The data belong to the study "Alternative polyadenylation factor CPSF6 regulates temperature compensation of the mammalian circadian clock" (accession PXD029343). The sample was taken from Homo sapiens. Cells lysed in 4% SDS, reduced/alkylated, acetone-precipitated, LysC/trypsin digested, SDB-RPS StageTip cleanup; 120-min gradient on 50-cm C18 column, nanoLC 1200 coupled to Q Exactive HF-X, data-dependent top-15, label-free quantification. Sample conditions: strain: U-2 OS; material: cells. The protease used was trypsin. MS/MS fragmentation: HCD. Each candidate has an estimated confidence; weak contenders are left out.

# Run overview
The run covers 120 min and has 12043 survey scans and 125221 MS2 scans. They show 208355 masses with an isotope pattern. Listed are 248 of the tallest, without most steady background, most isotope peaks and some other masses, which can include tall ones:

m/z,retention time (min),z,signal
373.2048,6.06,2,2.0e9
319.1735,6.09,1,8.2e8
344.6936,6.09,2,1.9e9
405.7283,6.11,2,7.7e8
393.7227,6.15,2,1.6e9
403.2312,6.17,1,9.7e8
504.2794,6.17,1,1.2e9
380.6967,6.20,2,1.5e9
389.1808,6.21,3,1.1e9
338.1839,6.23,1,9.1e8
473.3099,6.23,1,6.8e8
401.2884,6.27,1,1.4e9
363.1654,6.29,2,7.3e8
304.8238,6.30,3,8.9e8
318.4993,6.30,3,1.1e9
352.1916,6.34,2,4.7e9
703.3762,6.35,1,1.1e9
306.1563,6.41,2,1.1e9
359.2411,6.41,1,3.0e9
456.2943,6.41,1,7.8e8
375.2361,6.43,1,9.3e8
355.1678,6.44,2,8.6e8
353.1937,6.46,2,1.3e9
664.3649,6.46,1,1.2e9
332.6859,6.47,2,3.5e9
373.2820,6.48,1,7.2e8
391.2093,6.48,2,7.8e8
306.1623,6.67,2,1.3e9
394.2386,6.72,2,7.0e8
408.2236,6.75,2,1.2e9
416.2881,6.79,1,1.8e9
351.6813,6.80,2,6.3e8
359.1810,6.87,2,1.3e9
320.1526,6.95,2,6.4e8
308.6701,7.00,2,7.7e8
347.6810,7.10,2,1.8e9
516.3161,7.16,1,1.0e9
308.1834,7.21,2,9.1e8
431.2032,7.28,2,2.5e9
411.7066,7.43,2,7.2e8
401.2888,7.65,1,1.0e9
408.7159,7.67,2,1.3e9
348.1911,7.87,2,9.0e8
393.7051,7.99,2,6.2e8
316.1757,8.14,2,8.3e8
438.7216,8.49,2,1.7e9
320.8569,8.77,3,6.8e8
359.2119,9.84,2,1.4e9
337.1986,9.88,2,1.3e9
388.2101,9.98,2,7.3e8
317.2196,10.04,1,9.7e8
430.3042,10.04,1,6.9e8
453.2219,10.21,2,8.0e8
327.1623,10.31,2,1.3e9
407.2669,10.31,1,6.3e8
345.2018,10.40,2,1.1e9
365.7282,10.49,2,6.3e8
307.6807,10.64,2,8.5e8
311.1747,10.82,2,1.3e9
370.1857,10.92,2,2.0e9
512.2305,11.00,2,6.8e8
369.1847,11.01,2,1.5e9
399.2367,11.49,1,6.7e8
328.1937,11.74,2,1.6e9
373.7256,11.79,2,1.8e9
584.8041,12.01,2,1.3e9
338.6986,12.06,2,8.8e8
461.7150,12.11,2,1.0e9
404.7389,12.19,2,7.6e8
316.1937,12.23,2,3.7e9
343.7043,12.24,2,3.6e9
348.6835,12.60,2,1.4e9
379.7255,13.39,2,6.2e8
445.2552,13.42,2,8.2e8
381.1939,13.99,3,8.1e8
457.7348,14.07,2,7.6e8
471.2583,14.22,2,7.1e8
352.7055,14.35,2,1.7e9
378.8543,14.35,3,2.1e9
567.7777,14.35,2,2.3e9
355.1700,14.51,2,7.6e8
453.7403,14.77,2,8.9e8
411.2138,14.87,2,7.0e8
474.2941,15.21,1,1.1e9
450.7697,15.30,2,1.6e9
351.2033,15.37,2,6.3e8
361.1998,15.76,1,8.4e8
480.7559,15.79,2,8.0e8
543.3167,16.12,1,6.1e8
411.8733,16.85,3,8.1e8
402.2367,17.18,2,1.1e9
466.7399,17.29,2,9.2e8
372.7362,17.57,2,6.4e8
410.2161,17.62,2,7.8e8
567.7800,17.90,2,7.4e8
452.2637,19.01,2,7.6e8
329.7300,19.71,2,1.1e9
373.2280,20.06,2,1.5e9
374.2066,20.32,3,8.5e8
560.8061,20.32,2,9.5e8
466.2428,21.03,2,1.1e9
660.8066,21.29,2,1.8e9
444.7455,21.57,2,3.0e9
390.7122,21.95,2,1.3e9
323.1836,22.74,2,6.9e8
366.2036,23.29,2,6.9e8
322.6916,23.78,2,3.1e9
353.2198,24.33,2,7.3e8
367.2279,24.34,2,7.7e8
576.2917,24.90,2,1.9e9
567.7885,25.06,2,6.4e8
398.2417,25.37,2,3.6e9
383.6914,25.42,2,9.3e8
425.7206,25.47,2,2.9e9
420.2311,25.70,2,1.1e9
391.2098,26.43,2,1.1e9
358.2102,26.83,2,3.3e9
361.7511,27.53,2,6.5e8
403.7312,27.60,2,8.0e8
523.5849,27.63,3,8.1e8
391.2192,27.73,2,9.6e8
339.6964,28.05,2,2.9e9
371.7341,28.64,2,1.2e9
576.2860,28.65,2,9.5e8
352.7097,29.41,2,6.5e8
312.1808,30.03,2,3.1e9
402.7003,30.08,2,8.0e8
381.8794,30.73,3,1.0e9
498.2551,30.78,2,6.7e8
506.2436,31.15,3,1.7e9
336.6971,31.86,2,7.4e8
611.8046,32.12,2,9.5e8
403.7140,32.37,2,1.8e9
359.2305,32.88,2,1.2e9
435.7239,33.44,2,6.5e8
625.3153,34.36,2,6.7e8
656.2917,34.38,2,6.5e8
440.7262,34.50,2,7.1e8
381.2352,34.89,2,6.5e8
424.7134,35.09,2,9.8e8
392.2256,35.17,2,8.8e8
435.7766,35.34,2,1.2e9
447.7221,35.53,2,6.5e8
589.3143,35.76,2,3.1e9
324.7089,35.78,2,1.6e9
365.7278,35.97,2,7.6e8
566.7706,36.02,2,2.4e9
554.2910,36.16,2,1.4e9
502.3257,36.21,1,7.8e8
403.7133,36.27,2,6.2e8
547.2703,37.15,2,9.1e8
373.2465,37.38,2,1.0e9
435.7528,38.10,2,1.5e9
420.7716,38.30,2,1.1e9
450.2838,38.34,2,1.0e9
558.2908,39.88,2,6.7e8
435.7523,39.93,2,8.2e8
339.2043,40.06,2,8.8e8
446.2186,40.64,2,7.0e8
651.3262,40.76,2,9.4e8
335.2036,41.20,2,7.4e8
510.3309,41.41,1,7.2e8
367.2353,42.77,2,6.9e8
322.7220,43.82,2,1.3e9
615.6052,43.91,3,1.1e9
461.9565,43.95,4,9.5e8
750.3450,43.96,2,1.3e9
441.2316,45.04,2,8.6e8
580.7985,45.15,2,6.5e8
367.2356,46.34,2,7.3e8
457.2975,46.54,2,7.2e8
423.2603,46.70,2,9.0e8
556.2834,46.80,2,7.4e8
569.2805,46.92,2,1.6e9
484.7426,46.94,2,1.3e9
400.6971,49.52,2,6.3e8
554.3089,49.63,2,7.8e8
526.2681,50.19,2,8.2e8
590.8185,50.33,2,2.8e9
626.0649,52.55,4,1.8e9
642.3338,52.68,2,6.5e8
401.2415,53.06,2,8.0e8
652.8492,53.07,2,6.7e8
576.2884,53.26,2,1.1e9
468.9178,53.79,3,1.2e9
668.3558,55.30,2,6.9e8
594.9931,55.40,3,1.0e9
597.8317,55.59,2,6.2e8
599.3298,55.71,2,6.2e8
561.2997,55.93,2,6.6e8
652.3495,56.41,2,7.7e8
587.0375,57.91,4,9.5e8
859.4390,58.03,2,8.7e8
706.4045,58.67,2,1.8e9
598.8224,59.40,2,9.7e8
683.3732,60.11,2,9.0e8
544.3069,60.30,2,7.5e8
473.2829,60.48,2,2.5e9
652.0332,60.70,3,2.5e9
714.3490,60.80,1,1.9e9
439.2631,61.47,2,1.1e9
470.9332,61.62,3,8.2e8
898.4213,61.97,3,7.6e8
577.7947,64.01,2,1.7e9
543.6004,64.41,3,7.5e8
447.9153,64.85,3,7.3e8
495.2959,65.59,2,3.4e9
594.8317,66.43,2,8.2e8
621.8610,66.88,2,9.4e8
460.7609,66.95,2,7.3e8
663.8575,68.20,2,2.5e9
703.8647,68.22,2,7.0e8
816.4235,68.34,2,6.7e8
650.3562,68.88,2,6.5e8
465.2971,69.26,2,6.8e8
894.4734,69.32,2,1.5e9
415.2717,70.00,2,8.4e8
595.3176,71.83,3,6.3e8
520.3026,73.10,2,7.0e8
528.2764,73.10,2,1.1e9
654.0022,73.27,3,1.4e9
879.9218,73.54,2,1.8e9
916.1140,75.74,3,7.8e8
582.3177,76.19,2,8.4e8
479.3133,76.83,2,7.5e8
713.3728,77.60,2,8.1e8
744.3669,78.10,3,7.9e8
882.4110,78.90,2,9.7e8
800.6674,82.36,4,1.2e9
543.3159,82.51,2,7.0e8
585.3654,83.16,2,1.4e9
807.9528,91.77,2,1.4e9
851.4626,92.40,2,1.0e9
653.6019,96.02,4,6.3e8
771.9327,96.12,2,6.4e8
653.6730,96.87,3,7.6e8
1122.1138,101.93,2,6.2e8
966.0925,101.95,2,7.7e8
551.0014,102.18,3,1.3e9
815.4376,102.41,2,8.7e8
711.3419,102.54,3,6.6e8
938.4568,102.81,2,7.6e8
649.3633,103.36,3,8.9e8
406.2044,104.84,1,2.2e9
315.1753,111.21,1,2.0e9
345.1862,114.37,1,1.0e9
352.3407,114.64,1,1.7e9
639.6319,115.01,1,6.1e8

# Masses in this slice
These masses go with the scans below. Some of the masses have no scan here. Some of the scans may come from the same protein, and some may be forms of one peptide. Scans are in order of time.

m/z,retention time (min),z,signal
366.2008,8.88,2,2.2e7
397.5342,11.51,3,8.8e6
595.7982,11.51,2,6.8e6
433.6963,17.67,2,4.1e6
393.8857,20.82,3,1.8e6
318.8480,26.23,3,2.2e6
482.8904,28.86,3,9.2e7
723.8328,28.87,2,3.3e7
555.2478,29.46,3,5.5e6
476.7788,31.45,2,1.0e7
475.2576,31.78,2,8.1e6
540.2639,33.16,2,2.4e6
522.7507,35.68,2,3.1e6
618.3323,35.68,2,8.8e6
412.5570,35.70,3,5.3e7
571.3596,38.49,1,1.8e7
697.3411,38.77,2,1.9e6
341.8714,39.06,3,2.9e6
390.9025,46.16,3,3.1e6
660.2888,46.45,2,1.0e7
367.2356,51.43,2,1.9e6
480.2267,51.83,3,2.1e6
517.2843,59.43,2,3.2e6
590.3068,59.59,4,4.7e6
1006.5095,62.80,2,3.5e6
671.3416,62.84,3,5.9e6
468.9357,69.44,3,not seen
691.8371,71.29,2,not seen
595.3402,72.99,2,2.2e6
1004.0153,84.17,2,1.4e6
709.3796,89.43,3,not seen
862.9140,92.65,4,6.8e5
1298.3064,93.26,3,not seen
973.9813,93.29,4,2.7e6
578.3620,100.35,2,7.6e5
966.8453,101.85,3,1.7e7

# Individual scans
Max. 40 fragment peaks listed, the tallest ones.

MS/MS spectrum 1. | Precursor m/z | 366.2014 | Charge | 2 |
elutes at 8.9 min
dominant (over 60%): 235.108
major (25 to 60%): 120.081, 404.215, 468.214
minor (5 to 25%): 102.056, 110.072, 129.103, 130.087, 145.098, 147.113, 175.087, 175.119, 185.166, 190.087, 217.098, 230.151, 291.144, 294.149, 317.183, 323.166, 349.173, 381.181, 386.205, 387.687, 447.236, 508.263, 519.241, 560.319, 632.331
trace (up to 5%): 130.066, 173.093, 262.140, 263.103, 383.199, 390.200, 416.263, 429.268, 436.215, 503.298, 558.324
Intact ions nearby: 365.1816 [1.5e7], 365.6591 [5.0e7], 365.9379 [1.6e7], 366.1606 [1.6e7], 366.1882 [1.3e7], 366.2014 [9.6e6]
Suggested sequence: VLEAGDK (90%)
Fragment annotation: y1-H2O (129.103) | y1 (147.113) | y1-NH3 (130.087) | a2 (185.166) | y6 (632.331) | imm E (102.056) | y5 (519.241) | y2 (262.140) | y4 (390.200)

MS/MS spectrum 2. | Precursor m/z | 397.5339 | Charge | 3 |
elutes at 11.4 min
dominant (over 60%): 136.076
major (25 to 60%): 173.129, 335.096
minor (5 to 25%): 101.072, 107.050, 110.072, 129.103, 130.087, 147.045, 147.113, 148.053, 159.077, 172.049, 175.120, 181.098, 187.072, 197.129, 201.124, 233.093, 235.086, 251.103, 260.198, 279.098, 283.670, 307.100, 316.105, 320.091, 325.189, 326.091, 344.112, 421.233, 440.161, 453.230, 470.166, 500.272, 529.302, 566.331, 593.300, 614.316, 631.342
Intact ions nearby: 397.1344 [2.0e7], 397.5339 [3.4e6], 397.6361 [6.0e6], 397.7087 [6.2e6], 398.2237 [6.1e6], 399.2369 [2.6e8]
Suggested sequence: DAVVGRPSM[Oxidation]DK (90%)
Fragment annotation: y1 (147.113) | y1-H2O (129.103) | a2 (159.077) | y1-NH3 (130.087) | y8(2+) (453.230) | y8-CH4SO(2+) (421.233) | b2 (187.072)

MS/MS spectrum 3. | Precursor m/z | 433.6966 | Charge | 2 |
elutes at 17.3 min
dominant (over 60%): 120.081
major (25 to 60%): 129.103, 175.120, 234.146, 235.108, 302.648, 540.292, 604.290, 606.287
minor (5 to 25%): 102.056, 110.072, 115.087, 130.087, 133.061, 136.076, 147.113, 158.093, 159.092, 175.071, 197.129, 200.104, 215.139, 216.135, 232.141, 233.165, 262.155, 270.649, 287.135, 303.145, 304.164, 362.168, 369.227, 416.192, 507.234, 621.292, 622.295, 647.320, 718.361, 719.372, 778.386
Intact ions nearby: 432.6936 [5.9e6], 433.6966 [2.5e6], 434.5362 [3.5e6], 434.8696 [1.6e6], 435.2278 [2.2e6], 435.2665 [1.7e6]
Suggested sequence: DFPQM[Oxidation]GR (95%)
Fragment annotation: imm F (120.081) | a2 (235.108) | y5(2+) (302.648) | y1 (175.120) | y5-CH4SO (540.292) | y5 (604.290) | y5-CH4SO(2+) (270.649) | y2 (232.141) | y1-NH3 (158.093) | y4 (507.234)

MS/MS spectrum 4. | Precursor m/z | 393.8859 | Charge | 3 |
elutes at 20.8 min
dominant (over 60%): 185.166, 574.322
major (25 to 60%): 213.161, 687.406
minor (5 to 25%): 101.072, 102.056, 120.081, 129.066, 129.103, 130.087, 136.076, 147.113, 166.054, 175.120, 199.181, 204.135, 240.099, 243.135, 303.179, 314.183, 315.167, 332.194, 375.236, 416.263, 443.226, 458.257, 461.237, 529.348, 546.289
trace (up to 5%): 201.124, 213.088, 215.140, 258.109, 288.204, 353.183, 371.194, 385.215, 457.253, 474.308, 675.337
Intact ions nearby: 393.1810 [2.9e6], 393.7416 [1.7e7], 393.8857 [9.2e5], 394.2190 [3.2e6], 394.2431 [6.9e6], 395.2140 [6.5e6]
Suggested sequence: YAEKLIQEGK via the M+1 peak (90%)
Fragment annotation: y5 (574.322) | y6 (687.406) | y4 (461.237) | y3-H2O (315.167) | y4-H2O (443.226) | y2 (204.135) | y1 (147.113) | y1-H2O (129.103) | imm Y (136.076) | imm Q (101.072) | imm E (102.056) | y1-NH3 (130.087) | internal IQE (371.194) | internal IQE-H2O (353.183)

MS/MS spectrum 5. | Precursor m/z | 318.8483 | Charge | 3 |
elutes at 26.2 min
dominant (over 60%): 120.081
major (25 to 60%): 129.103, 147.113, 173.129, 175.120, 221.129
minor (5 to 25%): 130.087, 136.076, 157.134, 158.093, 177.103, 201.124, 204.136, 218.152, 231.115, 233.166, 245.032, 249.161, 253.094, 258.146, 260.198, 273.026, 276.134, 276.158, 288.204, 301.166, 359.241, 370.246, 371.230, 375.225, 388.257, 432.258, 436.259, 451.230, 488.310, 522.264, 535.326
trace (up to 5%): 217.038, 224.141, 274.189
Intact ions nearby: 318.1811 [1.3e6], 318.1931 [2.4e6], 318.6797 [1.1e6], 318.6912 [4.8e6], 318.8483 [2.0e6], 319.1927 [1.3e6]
Suggested sequence: IDHLSIEK (80%) / IAFFSELK (5%)
Fragment annotation for the first candidate: y1 (147.113) | y1-H2O (129.103) | y1-NH3 (130.087) | y3-H2O (371.230) | y2-H2O (258.146) | a2 (201.124) | y2 (276.158)

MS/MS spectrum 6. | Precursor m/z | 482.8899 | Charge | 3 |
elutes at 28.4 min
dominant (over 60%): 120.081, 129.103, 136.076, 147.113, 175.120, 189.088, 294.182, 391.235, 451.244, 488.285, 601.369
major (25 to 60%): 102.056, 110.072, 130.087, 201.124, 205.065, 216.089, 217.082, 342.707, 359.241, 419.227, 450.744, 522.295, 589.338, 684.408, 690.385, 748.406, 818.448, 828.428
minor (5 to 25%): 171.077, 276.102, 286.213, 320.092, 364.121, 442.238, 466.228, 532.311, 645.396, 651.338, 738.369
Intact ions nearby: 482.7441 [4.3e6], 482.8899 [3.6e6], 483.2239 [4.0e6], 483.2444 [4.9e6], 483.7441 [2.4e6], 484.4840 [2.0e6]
Suggested sequence: AEHQQDSEDLFK (90%)
Fragment annotation: y1 (147.113) | y1-H2O (129.103) | y2 (294.182) | imm F (120.081) | imm H (110.072) | y1-NH3 (130.087) | imm E (102.056) | y4 (522.295) | y6 (738.369) | y5 (651.338)

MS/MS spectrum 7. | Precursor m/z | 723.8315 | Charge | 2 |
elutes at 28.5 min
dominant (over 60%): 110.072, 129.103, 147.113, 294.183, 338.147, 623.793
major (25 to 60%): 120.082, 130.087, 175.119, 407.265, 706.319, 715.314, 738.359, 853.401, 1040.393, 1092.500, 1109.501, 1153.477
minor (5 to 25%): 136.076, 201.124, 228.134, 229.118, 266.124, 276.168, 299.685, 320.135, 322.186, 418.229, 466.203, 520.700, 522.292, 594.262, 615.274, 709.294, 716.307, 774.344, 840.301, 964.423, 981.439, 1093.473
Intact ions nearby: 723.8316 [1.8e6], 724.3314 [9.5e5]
Same neutral mass as scan 6, at another charge and at about the same time. Recurring here: scan 6's y1, y2, y4 and y6.
Suggested sequence: AEHQQDSEDLFK (99%)
Fragment annotation: y10(2+) (623.793) | imm H (110.072) | y1 (147.113) | y2 (294.183) | b3 (338.147) | y1-H2O (129.103) | imm F (120.082) | b9 (1040.393) | y1-NH3 (130.087) | prec-NH3(2+) (715.314) | b10 (1153.477) | y9-NH3 (1092.500) | y3 (407.265) | y7 (853.401) | y9 (1109.501) | y6 (738.359) | y8-NH3 (964.423) | b4 (466.203) | internal HQ (266.124) | y8 (981.439) | b3-H2O (320.135) | internal DL (229.118) | y10-NH3(2+) (615.274) | internal DL-CO (201.124) | b9(2+) (520.700) | y4 (522.292) | b6 (709.294) | b5 (594.262)

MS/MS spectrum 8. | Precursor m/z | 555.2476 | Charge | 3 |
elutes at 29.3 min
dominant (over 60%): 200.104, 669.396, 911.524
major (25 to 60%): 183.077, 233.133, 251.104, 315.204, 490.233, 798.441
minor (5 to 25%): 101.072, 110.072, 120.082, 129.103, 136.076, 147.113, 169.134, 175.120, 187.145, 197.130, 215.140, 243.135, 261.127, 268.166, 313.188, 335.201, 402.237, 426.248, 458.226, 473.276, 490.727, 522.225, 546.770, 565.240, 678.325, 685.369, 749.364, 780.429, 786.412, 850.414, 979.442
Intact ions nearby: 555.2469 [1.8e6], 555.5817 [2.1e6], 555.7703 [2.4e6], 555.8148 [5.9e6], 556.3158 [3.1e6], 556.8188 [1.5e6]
Suggested sequence: DYQTLPDGHM[Oxidation]PAM[Oxidation]R (60%)
Fragment annotation: a2 (251.104) | y9(2+) (522.225) | imm Y (136.076) | imm H (110.072) | imm Q (101.072) | y4-CH4SO (426.248) | y1 (175.120) | y9-CH4SO (979.442)
Probably co-isolated: AQLEPVASPAK, charge 2, m/z 555.82; its peaks: y1 (147.113) | b2 (200.104) | b3 (313.188) | y3 (315.204) | y4 (402.237) | y7 (669.396) | y8 (798.441) | y9 (911.524)

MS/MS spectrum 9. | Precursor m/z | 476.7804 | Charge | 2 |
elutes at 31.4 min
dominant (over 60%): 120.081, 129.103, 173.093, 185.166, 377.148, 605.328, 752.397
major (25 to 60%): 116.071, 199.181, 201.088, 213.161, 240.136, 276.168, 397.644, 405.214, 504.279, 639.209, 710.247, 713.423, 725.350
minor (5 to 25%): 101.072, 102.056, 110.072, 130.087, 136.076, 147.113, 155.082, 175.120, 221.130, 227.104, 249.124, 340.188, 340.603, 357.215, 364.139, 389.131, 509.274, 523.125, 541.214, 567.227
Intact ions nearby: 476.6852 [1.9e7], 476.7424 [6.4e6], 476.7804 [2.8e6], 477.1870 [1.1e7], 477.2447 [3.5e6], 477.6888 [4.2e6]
Suggested sequence: [Gln->pyro-Glu]-QKPELLNK (90%)
Fragment annotation: y1-H2O (129.103) | y6 (713.423) | b2 (240.136) | imm E (102.056) | y1 (147.113) | y6(2+) (357.215) | imm Q (101.072) | y1-NH3 (130.087)

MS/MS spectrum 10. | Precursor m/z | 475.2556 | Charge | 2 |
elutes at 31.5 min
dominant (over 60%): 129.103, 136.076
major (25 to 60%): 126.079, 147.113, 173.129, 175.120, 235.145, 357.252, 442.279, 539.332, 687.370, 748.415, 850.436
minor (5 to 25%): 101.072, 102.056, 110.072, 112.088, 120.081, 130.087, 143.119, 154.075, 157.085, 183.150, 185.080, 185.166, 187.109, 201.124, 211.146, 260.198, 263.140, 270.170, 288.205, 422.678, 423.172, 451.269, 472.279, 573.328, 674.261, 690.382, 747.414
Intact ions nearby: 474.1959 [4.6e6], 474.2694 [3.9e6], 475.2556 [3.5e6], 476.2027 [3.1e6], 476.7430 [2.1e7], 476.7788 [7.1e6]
Suggested sequence: VYNTDPLK (99%)
Fragment annotation: imm Y (136.076) | y1-H2O (129.103) | y3 (357.252) | y6 (687.370) | a2 (235.145) | y1 (147.113) | y7 (850.436) | y1-NH3 (130.087) | y2 (260.198) | y5 (573.328) | y4 (472.279) | b2 (263.140) | internal PL (211.146) | internal PL-CO (183.150)

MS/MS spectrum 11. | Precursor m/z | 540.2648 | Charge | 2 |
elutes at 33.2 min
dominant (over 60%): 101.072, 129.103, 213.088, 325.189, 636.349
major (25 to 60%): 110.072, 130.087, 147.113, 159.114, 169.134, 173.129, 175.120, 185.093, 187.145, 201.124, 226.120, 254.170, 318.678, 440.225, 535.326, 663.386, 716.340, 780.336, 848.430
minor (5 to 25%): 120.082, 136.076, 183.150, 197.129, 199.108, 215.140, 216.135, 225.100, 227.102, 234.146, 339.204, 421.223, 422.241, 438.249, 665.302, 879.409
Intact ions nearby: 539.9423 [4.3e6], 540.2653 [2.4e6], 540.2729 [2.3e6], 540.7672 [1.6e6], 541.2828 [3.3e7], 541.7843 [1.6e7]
Suggested sequence: LSVN[Deamidated]SHFM[Oxidation]K (98%)
Fragment annotation: y1-H2O (129.103) | imm H (110.072) | y6 (780.336) | y1 (147.113) | b2 (201.124) | a2 (173.129) | y6-CH4SO (716.340) | y1-NH3 (130.087) | imm F (120.082) | y5 (665.302) | y7 (879.409)

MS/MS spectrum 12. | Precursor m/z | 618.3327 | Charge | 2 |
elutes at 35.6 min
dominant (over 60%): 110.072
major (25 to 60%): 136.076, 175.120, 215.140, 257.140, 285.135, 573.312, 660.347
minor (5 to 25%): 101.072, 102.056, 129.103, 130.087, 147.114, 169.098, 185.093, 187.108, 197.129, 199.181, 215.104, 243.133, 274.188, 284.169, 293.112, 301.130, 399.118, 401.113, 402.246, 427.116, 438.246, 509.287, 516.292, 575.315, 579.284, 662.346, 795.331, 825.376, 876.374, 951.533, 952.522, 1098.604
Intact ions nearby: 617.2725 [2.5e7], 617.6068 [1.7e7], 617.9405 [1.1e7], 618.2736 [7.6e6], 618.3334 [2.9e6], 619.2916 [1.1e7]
Suggested sequence: HFTILDAPGHK (99%)
Fragment annotation: imm H (110.072) | b2 (285.135) | a2 (257.140) | y1-H2O (129.103) | y1 (147.114) | y4 (438.246) | y9 (951.533) | y5 (509.287) | y1-NH3 (130.087) | y2 (284.169) | y10 (1098.604)

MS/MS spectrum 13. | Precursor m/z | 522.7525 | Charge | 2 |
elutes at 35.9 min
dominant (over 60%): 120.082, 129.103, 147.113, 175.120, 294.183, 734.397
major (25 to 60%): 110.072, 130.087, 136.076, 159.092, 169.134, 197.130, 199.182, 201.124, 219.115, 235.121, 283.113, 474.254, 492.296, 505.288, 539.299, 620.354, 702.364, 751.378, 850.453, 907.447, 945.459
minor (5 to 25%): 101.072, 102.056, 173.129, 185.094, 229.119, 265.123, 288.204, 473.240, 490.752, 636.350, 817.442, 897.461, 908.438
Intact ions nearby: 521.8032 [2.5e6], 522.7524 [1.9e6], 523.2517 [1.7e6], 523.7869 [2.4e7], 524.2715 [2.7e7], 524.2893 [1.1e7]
Suggested sequence: M[Oxidation]YNQGFIR (99%)
Fragment annotation: imm F (120.082) | y1 (175.120) | y6 (734.397) | imm Y (136.076) | a2 (283.113) | y4 (492.296) | y5 (620.354) | prec-CH4SO(2+) (490.752) | y2 (288.204) | y7 (897.461) | imm Q (101.072)

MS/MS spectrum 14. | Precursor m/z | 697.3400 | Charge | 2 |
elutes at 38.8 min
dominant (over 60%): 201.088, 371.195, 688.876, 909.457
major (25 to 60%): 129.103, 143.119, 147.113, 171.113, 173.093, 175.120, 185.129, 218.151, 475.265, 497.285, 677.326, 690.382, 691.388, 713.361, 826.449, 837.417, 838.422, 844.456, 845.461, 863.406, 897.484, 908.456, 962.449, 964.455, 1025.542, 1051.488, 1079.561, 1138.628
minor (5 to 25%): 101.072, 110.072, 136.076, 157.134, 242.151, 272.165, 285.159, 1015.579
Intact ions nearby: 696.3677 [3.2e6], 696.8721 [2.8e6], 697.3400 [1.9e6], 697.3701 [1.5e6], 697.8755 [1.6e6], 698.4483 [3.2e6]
Suggested sequence: LASASTWSDGGSVR (90%)
Fragment annotation: y7 (677.326) | y10 (1051.488) | y8 (863.406) | y5 (475.265) | y9 (964.455) | b2 (185.129) | y1 (175.120) | a2 (157.134) | b3 (272.165)
Probably co-isolated: QQLQALSEPQPR, charge 2, m/z 697.88; its peaks: y4 (497.285) | y6 (713.361) | y7 (826.449) | y8 (897.484) | y9 (1025.542) | y10 (1138.628)

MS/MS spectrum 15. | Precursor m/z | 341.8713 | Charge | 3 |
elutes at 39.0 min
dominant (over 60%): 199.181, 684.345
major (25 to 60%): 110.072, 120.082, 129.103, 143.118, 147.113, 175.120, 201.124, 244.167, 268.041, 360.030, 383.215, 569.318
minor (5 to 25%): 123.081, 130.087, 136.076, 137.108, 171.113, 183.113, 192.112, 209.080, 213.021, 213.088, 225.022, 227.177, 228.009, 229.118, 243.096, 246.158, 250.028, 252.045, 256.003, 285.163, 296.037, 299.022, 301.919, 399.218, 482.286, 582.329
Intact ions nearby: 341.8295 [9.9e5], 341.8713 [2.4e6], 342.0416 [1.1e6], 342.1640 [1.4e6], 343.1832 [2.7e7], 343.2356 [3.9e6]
Suggested sequence: LLIDSVHAR (99%)
Fragment annotation: y6 (684.345) | a2 (199.181) | y5 (569.318) | y3 (383.215) | internal ID-CO (201.124) | y1 (175.120) | imm H (110.072) | internal ID (229.118) | b2 (227.177) | y2 (246.158) | y7(2+) (399.218) | y4 (482.286) | y3(2+) (192.112) | y5(2+) (285.163)

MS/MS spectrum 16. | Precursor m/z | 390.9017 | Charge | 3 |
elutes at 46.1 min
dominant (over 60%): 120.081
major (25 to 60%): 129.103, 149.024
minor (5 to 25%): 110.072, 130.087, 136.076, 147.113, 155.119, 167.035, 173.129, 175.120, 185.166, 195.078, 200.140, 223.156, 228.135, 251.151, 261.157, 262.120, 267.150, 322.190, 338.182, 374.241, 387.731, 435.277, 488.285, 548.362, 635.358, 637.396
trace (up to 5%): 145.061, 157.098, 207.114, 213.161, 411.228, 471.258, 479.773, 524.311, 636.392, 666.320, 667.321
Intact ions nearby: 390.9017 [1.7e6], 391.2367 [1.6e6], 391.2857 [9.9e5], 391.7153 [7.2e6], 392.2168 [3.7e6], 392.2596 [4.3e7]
Suggested sequence: VLPSHLITYK (99%)
Fragment annotation: y1-H2O (129.103) | a2 (185.166) | y1 (147.113) | imm H (110.072) | imm Y (136.076) | y1-NH3 (130.087) | y6(2+) (387.731) | internal SHL (338.182) | y5 (637.396) | y4 (524.311) | y8-NH3(2+) (471.258) | y8(2+) (479.773) | b2 (213.161) | y3 (411.228)

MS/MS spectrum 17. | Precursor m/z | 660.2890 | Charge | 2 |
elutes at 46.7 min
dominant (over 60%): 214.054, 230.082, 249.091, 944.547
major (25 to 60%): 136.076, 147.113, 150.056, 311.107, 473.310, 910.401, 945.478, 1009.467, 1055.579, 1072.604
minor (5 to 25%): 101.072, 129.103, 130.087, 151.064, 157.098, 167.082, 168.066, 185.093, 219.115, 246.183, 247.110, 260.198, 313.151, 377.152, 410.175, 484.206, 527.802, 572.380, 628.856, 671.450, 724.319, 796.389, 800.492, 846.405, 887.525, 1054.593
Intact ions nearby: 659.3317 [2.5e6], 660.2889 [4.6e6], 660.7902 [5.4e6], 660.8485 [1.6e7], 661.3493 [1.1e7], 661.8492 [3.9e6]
Suggested sequence: YM[Oxidation]VWSDEM[Oxidation]VK (99%)
Fragment annotation: b2 (311.107) | imm Y (136.076) | y1 (147.113) | y7 (910.401) | y8 (1009.467) | y6 (724.319) | y7-CH4SO (846.405) | b2-CH4SO (247.110) | y1-H2O (129.103) | b3 (410.175) | y1-NH3 (130.087) | y2 (246.183)
Probably co-isolated: TM[Oxidation]QGSEVVNVLK, charge 2, m/z 660.85; its peaks: b2 (249.091) | y2 (260.198) | b3 (377.152) | y4 (473.310) | y5 (572.380) | y6 (671.450) | y7 (800.492) | y8 (887.525) | y9 (944.547) | y10 (1072.604)

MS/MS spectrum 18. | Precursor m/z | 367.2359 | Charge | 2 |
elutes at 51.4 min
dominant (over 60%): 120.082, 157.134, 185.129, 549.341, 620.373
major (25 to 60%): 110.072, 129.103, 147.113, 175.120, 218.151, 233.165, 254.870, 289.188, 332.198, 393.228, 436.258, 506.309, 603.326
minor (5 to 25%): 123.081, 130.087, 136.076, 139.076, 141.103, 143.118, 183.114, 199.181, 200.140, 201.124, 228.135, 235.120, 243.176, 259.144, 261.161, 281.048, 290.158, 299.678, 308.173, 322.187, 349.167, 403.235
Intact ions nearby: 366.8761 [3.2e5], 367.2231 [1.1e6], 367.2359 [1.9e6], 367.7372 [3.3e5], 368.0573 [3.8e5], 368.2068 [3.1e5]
Suggested sequence: LALFAAK (99%)
Fragment annotation: a2 (157.134) | y6 (620.373) | imm F (120.082) | y5 (549.341) | b2 (185.129) | y4 (436.258) | y1 (147.113) | y1-H2O (129.103) | internal ALF (332.198) | y3 (289.188) | y2 (218.151) | internal LF-CO (233.165) | y1-NH3 (130.087) | y2-H2O (200.140) | internal ALFA (403.235) | internal LF (261.161) | y2-NH3 (201.124)

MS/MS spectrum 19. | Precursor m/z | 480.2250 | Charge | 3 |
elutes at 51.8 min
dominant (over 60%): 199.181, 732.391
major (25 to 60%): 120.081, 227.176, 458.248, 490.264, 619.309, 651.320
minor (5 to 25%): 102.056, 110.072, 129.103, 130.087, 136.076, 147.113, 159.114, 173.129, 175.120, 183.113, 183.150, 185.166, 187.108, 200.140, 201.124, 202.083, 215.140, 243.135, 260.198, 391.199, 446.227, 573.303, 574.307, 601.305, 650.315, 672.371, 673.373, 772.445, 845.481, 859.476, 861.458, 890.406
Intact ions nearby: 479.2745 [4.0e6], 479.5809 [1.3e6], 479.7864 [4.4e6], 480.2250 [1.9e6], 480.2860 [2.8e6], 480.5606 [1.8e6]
Suggested sequence: SNFSLEDFQHSK (70%) / SEVVESTTESQDK (5%)
Fragment annotation for the first candidate: imm F (120.081) | y1 (147.113) | y1-H2O (129.103) | y1-NH3 (130.087) | imm E (102.056) | imm H (110.072) | b2 (202.083) | y7 (890.406)

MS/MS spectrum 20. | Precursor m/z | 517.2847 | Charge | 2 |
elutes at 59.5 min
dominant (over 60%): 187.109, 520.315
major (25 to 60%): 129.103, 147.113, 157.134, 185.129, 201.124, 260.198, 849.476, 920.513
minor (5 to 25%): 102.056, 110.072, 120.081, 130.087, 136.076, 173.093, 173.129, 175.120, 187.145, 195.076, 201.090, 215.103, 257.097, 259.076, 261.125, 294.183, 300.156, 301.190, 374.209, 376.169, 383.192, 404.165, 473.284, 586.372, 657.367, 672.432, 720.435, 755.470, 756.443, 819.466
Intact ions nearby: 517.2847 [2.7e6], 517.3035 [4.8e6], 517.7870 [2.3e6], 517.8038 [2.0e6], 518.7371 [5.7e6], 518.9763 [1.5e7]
Suggested sequence: DVM[Oxidation]DALILK (99%)
Fragment annotation: a2 (187.109) | y1 (147.113) | y2 (260.198) | y1-H2O (129.103) | y1-NH3 (130.087) | y7 (819.466) | y7-CH4SO (755.470) | y6 (672.432) | b2 (215.103) | internal DAL (300.156)

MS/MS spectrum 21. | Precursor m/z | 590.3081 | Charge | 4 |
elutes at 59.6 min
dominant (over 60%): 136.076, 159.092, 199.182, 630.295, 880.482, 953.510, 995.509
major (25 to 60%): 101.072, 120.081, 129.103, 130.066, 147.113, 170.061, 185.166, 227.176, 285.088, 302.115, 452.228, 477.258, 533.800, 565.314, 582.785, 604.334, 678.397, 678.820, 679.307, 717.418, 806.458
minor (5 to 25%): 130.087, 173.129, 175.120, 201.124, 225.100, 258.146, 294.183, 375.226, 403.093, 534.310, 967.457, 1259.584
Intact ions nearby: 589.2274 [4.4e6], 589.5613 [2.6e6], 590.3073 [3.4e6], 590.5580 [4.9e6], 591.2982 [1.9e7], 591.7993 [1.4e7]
Suggested sequence: SHLQDNIQHADPPVQILYNR (90%)
Fragment annotation: b11(2+) (630.295) | imm Y (136.076) | b12(2+) (678.820) | y4 (565.314) | y3 (452.228) | y5 (678.397) | imm Q (101.072) | y6 (806.458) | b2 (225.100) | y1 (175.120) | b11 (1259.584) | internal PPV (294.183)

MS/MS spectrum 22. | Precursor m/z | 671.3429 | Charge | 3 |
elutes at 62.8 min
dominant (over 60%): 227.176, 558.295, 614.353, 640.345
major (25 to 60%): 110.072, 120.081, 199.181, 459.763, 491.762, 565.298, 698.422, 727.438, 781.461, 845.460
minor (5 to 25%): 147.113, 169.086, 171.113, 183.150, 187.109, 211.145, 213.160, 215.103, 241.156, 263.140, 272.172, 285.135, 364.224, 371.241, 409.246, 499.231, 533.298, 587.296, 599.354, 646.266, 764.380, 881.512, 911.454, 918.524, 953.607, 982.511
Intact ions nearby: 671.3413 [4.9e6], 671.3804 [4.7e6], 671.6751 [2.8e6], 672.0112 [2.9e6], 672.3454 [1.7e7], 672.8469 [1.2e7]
Suggested sequence: VAVVLM[Oxidation]DTQGAFDSQSTVK (90%)
Fragment annotation: imm F (120.081) | y7 (764.380) | b2 (171.113) | y8 (911.454) | y1 (147.113)

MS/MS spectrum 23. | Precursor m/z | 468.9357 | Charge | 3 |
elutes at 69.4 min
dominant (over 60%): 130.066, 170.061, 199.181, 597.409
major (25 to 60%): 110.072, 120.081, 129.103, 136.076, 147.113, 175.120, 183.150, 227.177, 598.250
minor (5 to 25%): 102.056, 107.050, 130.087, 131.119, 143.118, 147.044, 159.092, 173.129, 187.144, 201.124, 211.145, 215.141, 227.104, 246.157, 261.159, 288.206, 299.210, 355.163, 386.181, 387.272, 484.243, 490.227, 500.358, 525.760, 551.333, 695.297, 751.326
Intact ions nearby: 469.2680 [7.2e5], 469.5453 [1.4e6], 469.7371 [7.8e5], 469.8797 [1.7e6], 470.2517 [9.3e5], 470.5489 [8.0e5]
Suggested sequence: NPEQEPIPIVLR (99%)
Fragment annotation: y5 (597.409) | y1 (175.120) | b5 (598.250) | y3 (387.272) | y5(2+) (299.210) | imm E (102.056) | y4 (500.358) | b6 (695.297) | y2 (288.206) | internal PEQ (355.163)

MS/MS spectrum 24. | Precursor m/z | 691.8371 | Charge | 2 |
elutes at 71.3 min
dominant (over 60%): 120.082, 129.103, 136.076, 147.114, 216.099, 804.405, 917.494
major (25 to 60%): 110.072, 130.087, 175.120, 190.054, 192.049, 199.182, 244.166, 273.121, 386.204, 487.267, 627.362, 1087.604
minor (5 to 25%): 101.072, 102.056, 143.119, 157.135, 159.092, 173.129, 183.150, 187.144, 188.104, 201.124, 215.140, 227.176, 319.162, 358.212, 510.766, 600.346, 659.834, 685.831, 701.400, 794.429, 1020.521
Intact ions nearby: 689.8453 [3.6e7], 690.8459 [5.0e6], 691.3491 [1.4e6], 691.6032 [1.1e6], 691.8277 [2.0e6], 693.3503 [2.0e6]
Suggested sequence: YGM[Oxidation]WHFLLGDK (60%)
Fragment annotation: imm F (120.082) | imm Y (136.076) | y1 (147.114) | y1-H2O (129.103) | imm H (110.072) | y1-NH3 (130.087) | prec-CH4SO(2+) (659.834) | imm W (159.092) | y3 (319.162)

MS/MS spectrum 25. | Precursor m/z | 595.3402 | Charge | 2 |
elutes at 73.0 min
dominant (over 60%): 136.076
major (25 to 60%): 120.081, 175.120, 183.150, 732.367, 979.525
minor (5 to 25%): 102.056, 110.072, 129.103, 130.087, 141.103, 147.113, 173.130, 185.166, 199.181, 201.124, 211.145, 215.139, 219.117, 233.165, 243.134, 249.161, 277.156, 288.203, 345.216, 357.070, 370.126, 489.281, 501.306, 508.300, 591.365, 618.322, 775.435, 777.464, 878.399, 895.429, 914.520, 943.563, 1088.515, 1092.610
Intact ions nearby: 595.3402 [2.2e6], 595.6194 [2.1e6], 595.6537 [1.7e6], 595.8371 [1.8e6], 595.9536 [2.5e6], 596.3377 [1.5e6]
Suggested sequence: PISDSVGVFLR (80%)
Fragment annotation: imm F (120.081) | a2 (183.150) | y9 (979.525) | y1 (175.120) | b2 (211.145) | y10 (1092.610) | y7 (777.464) | y2 (288.203) | y5 (591.365)
Probably co-isolated: EEEIEFLYNENTVR, charge 3, m/z 595.62; its peaks: y4 (489.281) | y5 (618.322) | y6 (732.367) | y7 (895.429)

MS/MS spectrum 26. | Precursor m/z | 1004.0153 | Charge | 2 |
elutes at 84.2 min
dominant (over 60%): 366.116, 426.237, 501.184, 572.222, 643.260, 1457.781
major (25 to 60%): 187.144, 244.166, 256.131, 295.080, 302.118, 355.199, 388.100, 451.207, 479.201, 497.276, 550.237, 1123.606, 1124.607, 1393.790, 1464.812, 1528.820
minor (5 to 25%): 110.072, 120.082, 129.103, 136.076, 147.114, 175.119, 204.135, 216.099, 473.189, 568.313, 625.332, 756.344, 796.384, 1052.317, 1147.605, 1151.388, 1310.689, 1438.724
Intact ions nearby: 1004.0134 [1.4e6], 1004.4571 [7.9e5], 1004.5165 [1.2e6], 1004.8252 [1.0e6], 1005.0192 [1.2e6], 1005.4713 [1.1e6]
Suggested sequence: not identified

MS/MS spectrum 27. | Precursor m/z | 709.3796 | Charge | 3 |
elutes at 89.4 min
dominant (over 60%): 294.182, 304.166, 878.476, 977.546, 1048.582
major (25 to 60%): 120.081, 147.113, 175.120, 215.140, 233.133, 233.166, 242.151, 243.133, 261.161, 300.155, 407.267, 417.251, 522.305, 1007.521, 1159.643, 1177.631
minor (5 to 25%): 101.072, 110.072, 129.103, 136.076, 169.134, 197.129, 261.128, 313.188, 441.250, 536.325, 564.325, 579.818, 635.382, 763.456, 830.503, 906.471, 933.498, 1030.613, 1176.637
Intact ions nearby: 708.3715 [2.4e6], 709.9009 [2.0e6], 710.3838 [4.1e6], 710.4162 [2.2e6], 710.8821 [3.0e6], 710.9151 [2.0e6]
Suggested sequence: M[Oxidation]LFESLHHGLDDIQTLIK (60%)
Fragment annotation: imm F (120.081) | a2 (233.133) | y1 (147.113) | y1-H2O (129.103) | y16(2+) (933.498) | y7 (830.503) | imm H (110.072) | imm Q (101.072) | b2 (261.128) | b2-CH4SO (197.129)

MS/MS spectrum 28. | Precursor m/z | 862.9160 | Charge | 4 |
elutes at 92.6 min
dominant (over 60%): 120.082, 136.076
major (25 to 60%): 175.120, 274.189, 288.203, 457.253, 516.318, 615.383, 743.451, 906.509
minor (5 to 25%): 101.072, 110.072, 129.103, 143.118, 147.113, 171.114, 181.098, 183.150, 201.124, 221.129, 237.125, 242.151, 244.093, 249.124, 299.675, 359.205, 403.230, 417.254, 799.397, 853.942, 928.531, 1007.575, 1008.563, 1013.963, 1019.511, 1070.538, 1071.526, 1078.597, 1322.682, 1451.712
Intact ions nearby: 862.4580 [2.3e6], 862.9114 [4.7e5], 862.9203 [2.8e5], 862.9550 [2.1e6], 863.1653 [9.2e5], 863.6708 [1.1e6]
Suggested sequence: FTYDQDGEPIQTFHFQAPTM[Oxidation]ATYQVVELR (90%)
Fragment annotation: imm Y (136.076) | imm F (120.082) | y6 (743.451) | y5 (615.383) | y7 (906.509) | y1 (175.120) | y4 (516.318) | y2 (288.203) | a2 (221.129) | y3 (417.254) | y9 (1078.597) | b2 (249.124) | imm Q (101.072) | y20(3+) (799.397) | imm H (110.072) | internal IQ (242.151) | internal DQ (244.093)

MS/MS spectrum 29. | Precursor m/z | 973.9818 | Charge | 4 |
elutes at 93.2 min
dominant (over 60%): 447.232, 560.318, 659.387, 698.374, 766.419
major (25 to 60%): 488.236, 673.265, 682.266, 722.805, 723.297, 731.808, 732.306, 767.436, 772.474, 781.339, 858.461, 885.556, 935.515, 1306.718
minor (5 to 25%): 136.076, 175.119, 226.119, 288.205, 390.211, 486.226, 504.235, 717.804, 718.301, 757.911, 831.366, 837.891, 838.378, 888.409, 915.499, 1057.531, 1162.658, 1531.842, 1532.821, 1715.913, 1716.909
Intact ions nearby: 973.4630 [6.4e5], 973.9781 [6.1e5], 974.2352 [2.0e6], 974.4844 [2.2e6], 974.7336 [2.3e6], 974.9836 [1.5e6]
Suggested sequence: VMDM[Dioxidation]LHSM[Oxidation]GPDTVVITSSDLPSPQGSNYLIVLGSQR (15%) / VM[Dioxidation]DMLHSM[Oxidation]GPDTVVITSSDLPSPQGSNYLIVLGSQR (10%) / VM[Dioxidation]DM[Oxidation]LHSMGPDTVVITSSDLPSPQGSNYLIVLGSQR (10%)
Fragment annotation for the first candidate: y4 (447.232) | y14(2+) (766.419) | y6 (659.387) | y5 (560.318) | y16(2+) (858.461) | y7 (772.474) | b14(2+) (781.339) | b13(2+)+i (732.306) | b13(2+) (731.808) | b13-H2O(2+) (722.805) | b12-H2O(2+) (673.265) | y8 (885.556) | y12 (1306.718) | y1 (175.119) | y16+i (1716.909) | imm Y (136.076) | y14 (1531.842) | y16 (1715.913) | b15(2+) (837.891) | y3 (390.211) | internal PQ (226.119) | y10 (1162.658) | y14-NH3(2+) (757.911) | b16(2+) (888.409)

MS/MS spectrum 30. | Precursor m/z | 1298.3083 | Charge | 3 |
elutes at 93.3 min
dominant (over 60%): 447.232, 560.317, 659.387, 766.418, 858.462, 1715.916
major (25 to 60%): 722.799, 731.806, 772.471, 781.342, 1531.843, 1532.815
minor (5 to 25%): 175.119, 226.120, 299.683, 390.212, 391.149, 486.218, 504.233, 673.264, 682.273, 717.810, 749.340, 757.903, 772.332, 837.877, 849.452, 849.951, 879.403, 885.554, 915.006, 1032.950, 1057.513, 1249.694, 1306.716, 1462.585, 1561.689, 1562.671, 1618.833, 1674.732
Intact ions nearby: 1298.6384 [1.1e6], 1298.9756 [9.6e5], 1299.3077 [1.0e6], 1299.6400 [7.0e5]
Suggested sequence: VMDM[Dioxidation]LHSM[Oxidation]GPDTVVITSSDLPSPQGSNYLIVLGSQR (20%) / VM[Oxidation]DMLHSM[Dioxidation]GPDTVVITSSDLPSPQGSNYLIVLGSQR (10%) / VM[Oxidation]DM[Dioxidation]LHSMGPDTVVITSSDLPSPQGSNYLIVLGSQR (10%)
Fragment annotation for the first candidate: y14(2+) (766.418) | y16 (1715.916) | y6 (659.387) | y16(2+) (858.462) | y4 (447.232) | y5 (560.317) | b13(2+) (731.806) | b13-H2O(2+) (722.799) | b14(2+) (781.342) | y7 (772.471) | y12 (1306.716) | b12-H2O(2+) (673.264) | y17(2+) (915.006) | b12(2+) (682.273) | b14 (1561.689) | y8 (885.554) | b15(2+) (837.877) | b14-H2O(2+) (772.332) | internal PQ (226.120) | y1 (175.119) | y3 (390.212) | b19(2+) (1032.950) | internal TSSD (391.149) | y16-NH3(2+) (849.951) | b16-H2O(2+) (879.403) | y11 (1249.694) | y14-NH3(2+) (757.903) | y16-H2O(2+) (849.452)

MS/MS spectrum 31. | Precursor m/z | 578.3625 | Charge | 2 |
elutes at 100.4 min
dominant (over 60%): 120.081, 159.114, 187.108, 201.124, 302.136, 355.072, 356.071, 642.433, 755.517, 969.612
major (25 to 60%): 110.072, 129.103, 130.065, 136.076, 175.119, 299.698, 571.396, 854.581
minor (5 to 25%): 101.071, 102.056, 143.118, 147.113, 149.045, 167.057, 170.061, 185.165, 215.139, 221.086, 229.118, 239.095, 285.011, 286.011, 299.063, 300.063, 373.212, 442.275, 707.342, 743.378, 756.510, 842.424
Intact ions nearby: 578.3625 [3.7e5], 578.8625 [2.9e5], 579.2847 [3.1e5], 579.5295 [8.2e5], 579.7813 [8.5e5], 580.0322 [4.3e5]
Suggested sequence: SVDVLAGLLLR (99%)
Fragment annotation: a2 (159.114) | y6 (642.433) | y7 (755.517) | y9 (969.612) | b2 (187.108) | b3 (302.136) | y5 (571.396) | y1 (175.119) | y8 (854.581)

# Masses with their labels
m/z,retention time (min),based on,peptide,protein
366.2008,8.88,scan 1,VLEAGDK,ABLIM1
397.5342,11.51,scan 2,DAVVGRPSM[Oxidation]DK,ATL3
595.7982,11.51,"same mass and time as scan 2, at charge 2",DAVVGRPSM[Oxidation]DK,ATL3
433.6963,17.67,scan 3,DFPQM[Oxidation]GR,GSPT2 (or a close relative)
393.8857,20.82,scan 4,YAEKLIQEGK via the M+1 peak,-
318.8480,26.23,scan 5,IDHLSIEK (uncertain),"MED14, if the peptide is right"
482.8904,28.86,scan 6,AEHQQDSEDLFK,SUN2
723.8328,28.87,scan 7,AEHQQDSEDLFK,SUN2
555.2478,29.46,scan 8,DYQTLPDGHM[Oxidation]PAM[Oxidation]R (uncertain),"ABLIM1, if the peptide is right"
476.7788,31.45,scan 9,[Gln->pyro-Glu]-QKPELLNK,SUPT16H
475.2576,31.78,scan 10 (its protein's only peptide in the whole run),VYNTDPLK,WDR45B (rests on one peptide)
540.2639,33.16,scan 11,LSVN[Deamidated]SHFM[Oxidation]K,NDUFAB1
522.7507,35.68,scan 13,M[Oxidation]YNQGFIR,NDUFA10
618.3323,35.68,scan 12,HFTILDAPGHK,GSPT2 (or a close relative)
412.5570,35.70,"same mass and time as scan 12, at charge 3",HFTILDAPGHK,GSPT2 (or a close relative)
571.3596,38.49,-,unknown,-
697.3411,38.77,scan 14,LASASTWSDGGSVR,-
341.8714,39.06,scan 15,LLIDSVHAR,MED14
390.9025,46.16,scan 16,VLPSHLITYK,SOWAHC
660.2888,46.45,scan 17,YM[Oxidation]VWSDEM[Oxidation]VK,POFUT1
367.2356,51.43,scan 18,LALFAAK,SETMAR
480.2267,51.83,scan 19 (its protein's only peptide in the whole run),SNFSLEDFQHSK (uncertain),"HSD17B7, if the peptide is right (rests on one peptide)"
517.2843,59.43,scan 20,DVM[Oxidation]DALILK,LRRC47
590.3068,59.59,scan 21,SHLQDNIQHADPPVQILYNR,EIF3C (or a close relative)
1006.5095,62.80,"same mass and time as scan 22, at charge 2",VAVVLM[Oxidation]DTQGAFDSQSTVK,ATL3
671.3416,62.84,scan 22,VAVVLM[Oxidation]DTQGAFDSQSTVK,ATL3
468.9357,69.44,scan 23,NPEQEPIPIVLR,ARHGAP1
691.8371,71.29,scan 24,YGM[Oxidation]WHFLLGDK (uncertain),"NDUFA10, if the peptide is right"
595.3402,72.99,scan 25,PISDSVGVFLR (uncertain),-
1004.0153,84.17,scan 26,unknown,-
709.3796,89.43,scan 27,M[Oxidation]LFESLHHGLDDIQTLIK (uncertain),"TRMT1L, if the peptide is right"
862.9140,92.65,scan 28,FTYDQDGEPIQTFHFQAPTM[Oxidation]ATYQVVELR,SUN2
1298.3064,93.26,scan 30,VMDM[Dioxidation]LHSM[Oxidation]GPDTVVITSSDLPSPQGSNYLIVLGSQR (only a guess),"PDXK, if the peptide is right"
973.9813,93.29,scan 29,VMDM[Dioxidation]LHSM[Oxidation]GPDTVVITSSDLPSPQGSNYLIVLGSQR (only a guess),"PDXK, if the peptide is right"
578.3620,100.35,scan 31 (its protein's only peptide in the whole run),SVDVLAGLLLR,HELZ2 (rests on one peptide)
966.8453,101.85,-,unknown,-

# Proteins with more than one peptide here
- Scans 2 and 22: 2 peptides of Atlastin-3 (ATL3, Q6DD88). These scans cover residues 136-154 and 528-538 of its 541 residues.
- Scans 3 and 12: 2 peptides of Eukaryotic peptide chain release factor GTP-binding subunit ERF3B (GSPT2, Q8IYD1). These scans cover residues 282-292 and 599-605 of its 628 residues. Each could also come from a close relative.
- Scans 6, 7 and 28: 2 peptides of SUN domain-containing protein 2 (SUN2, Q9UH99). These scans cover residues 364-375 and 665-693 of its 717 residues.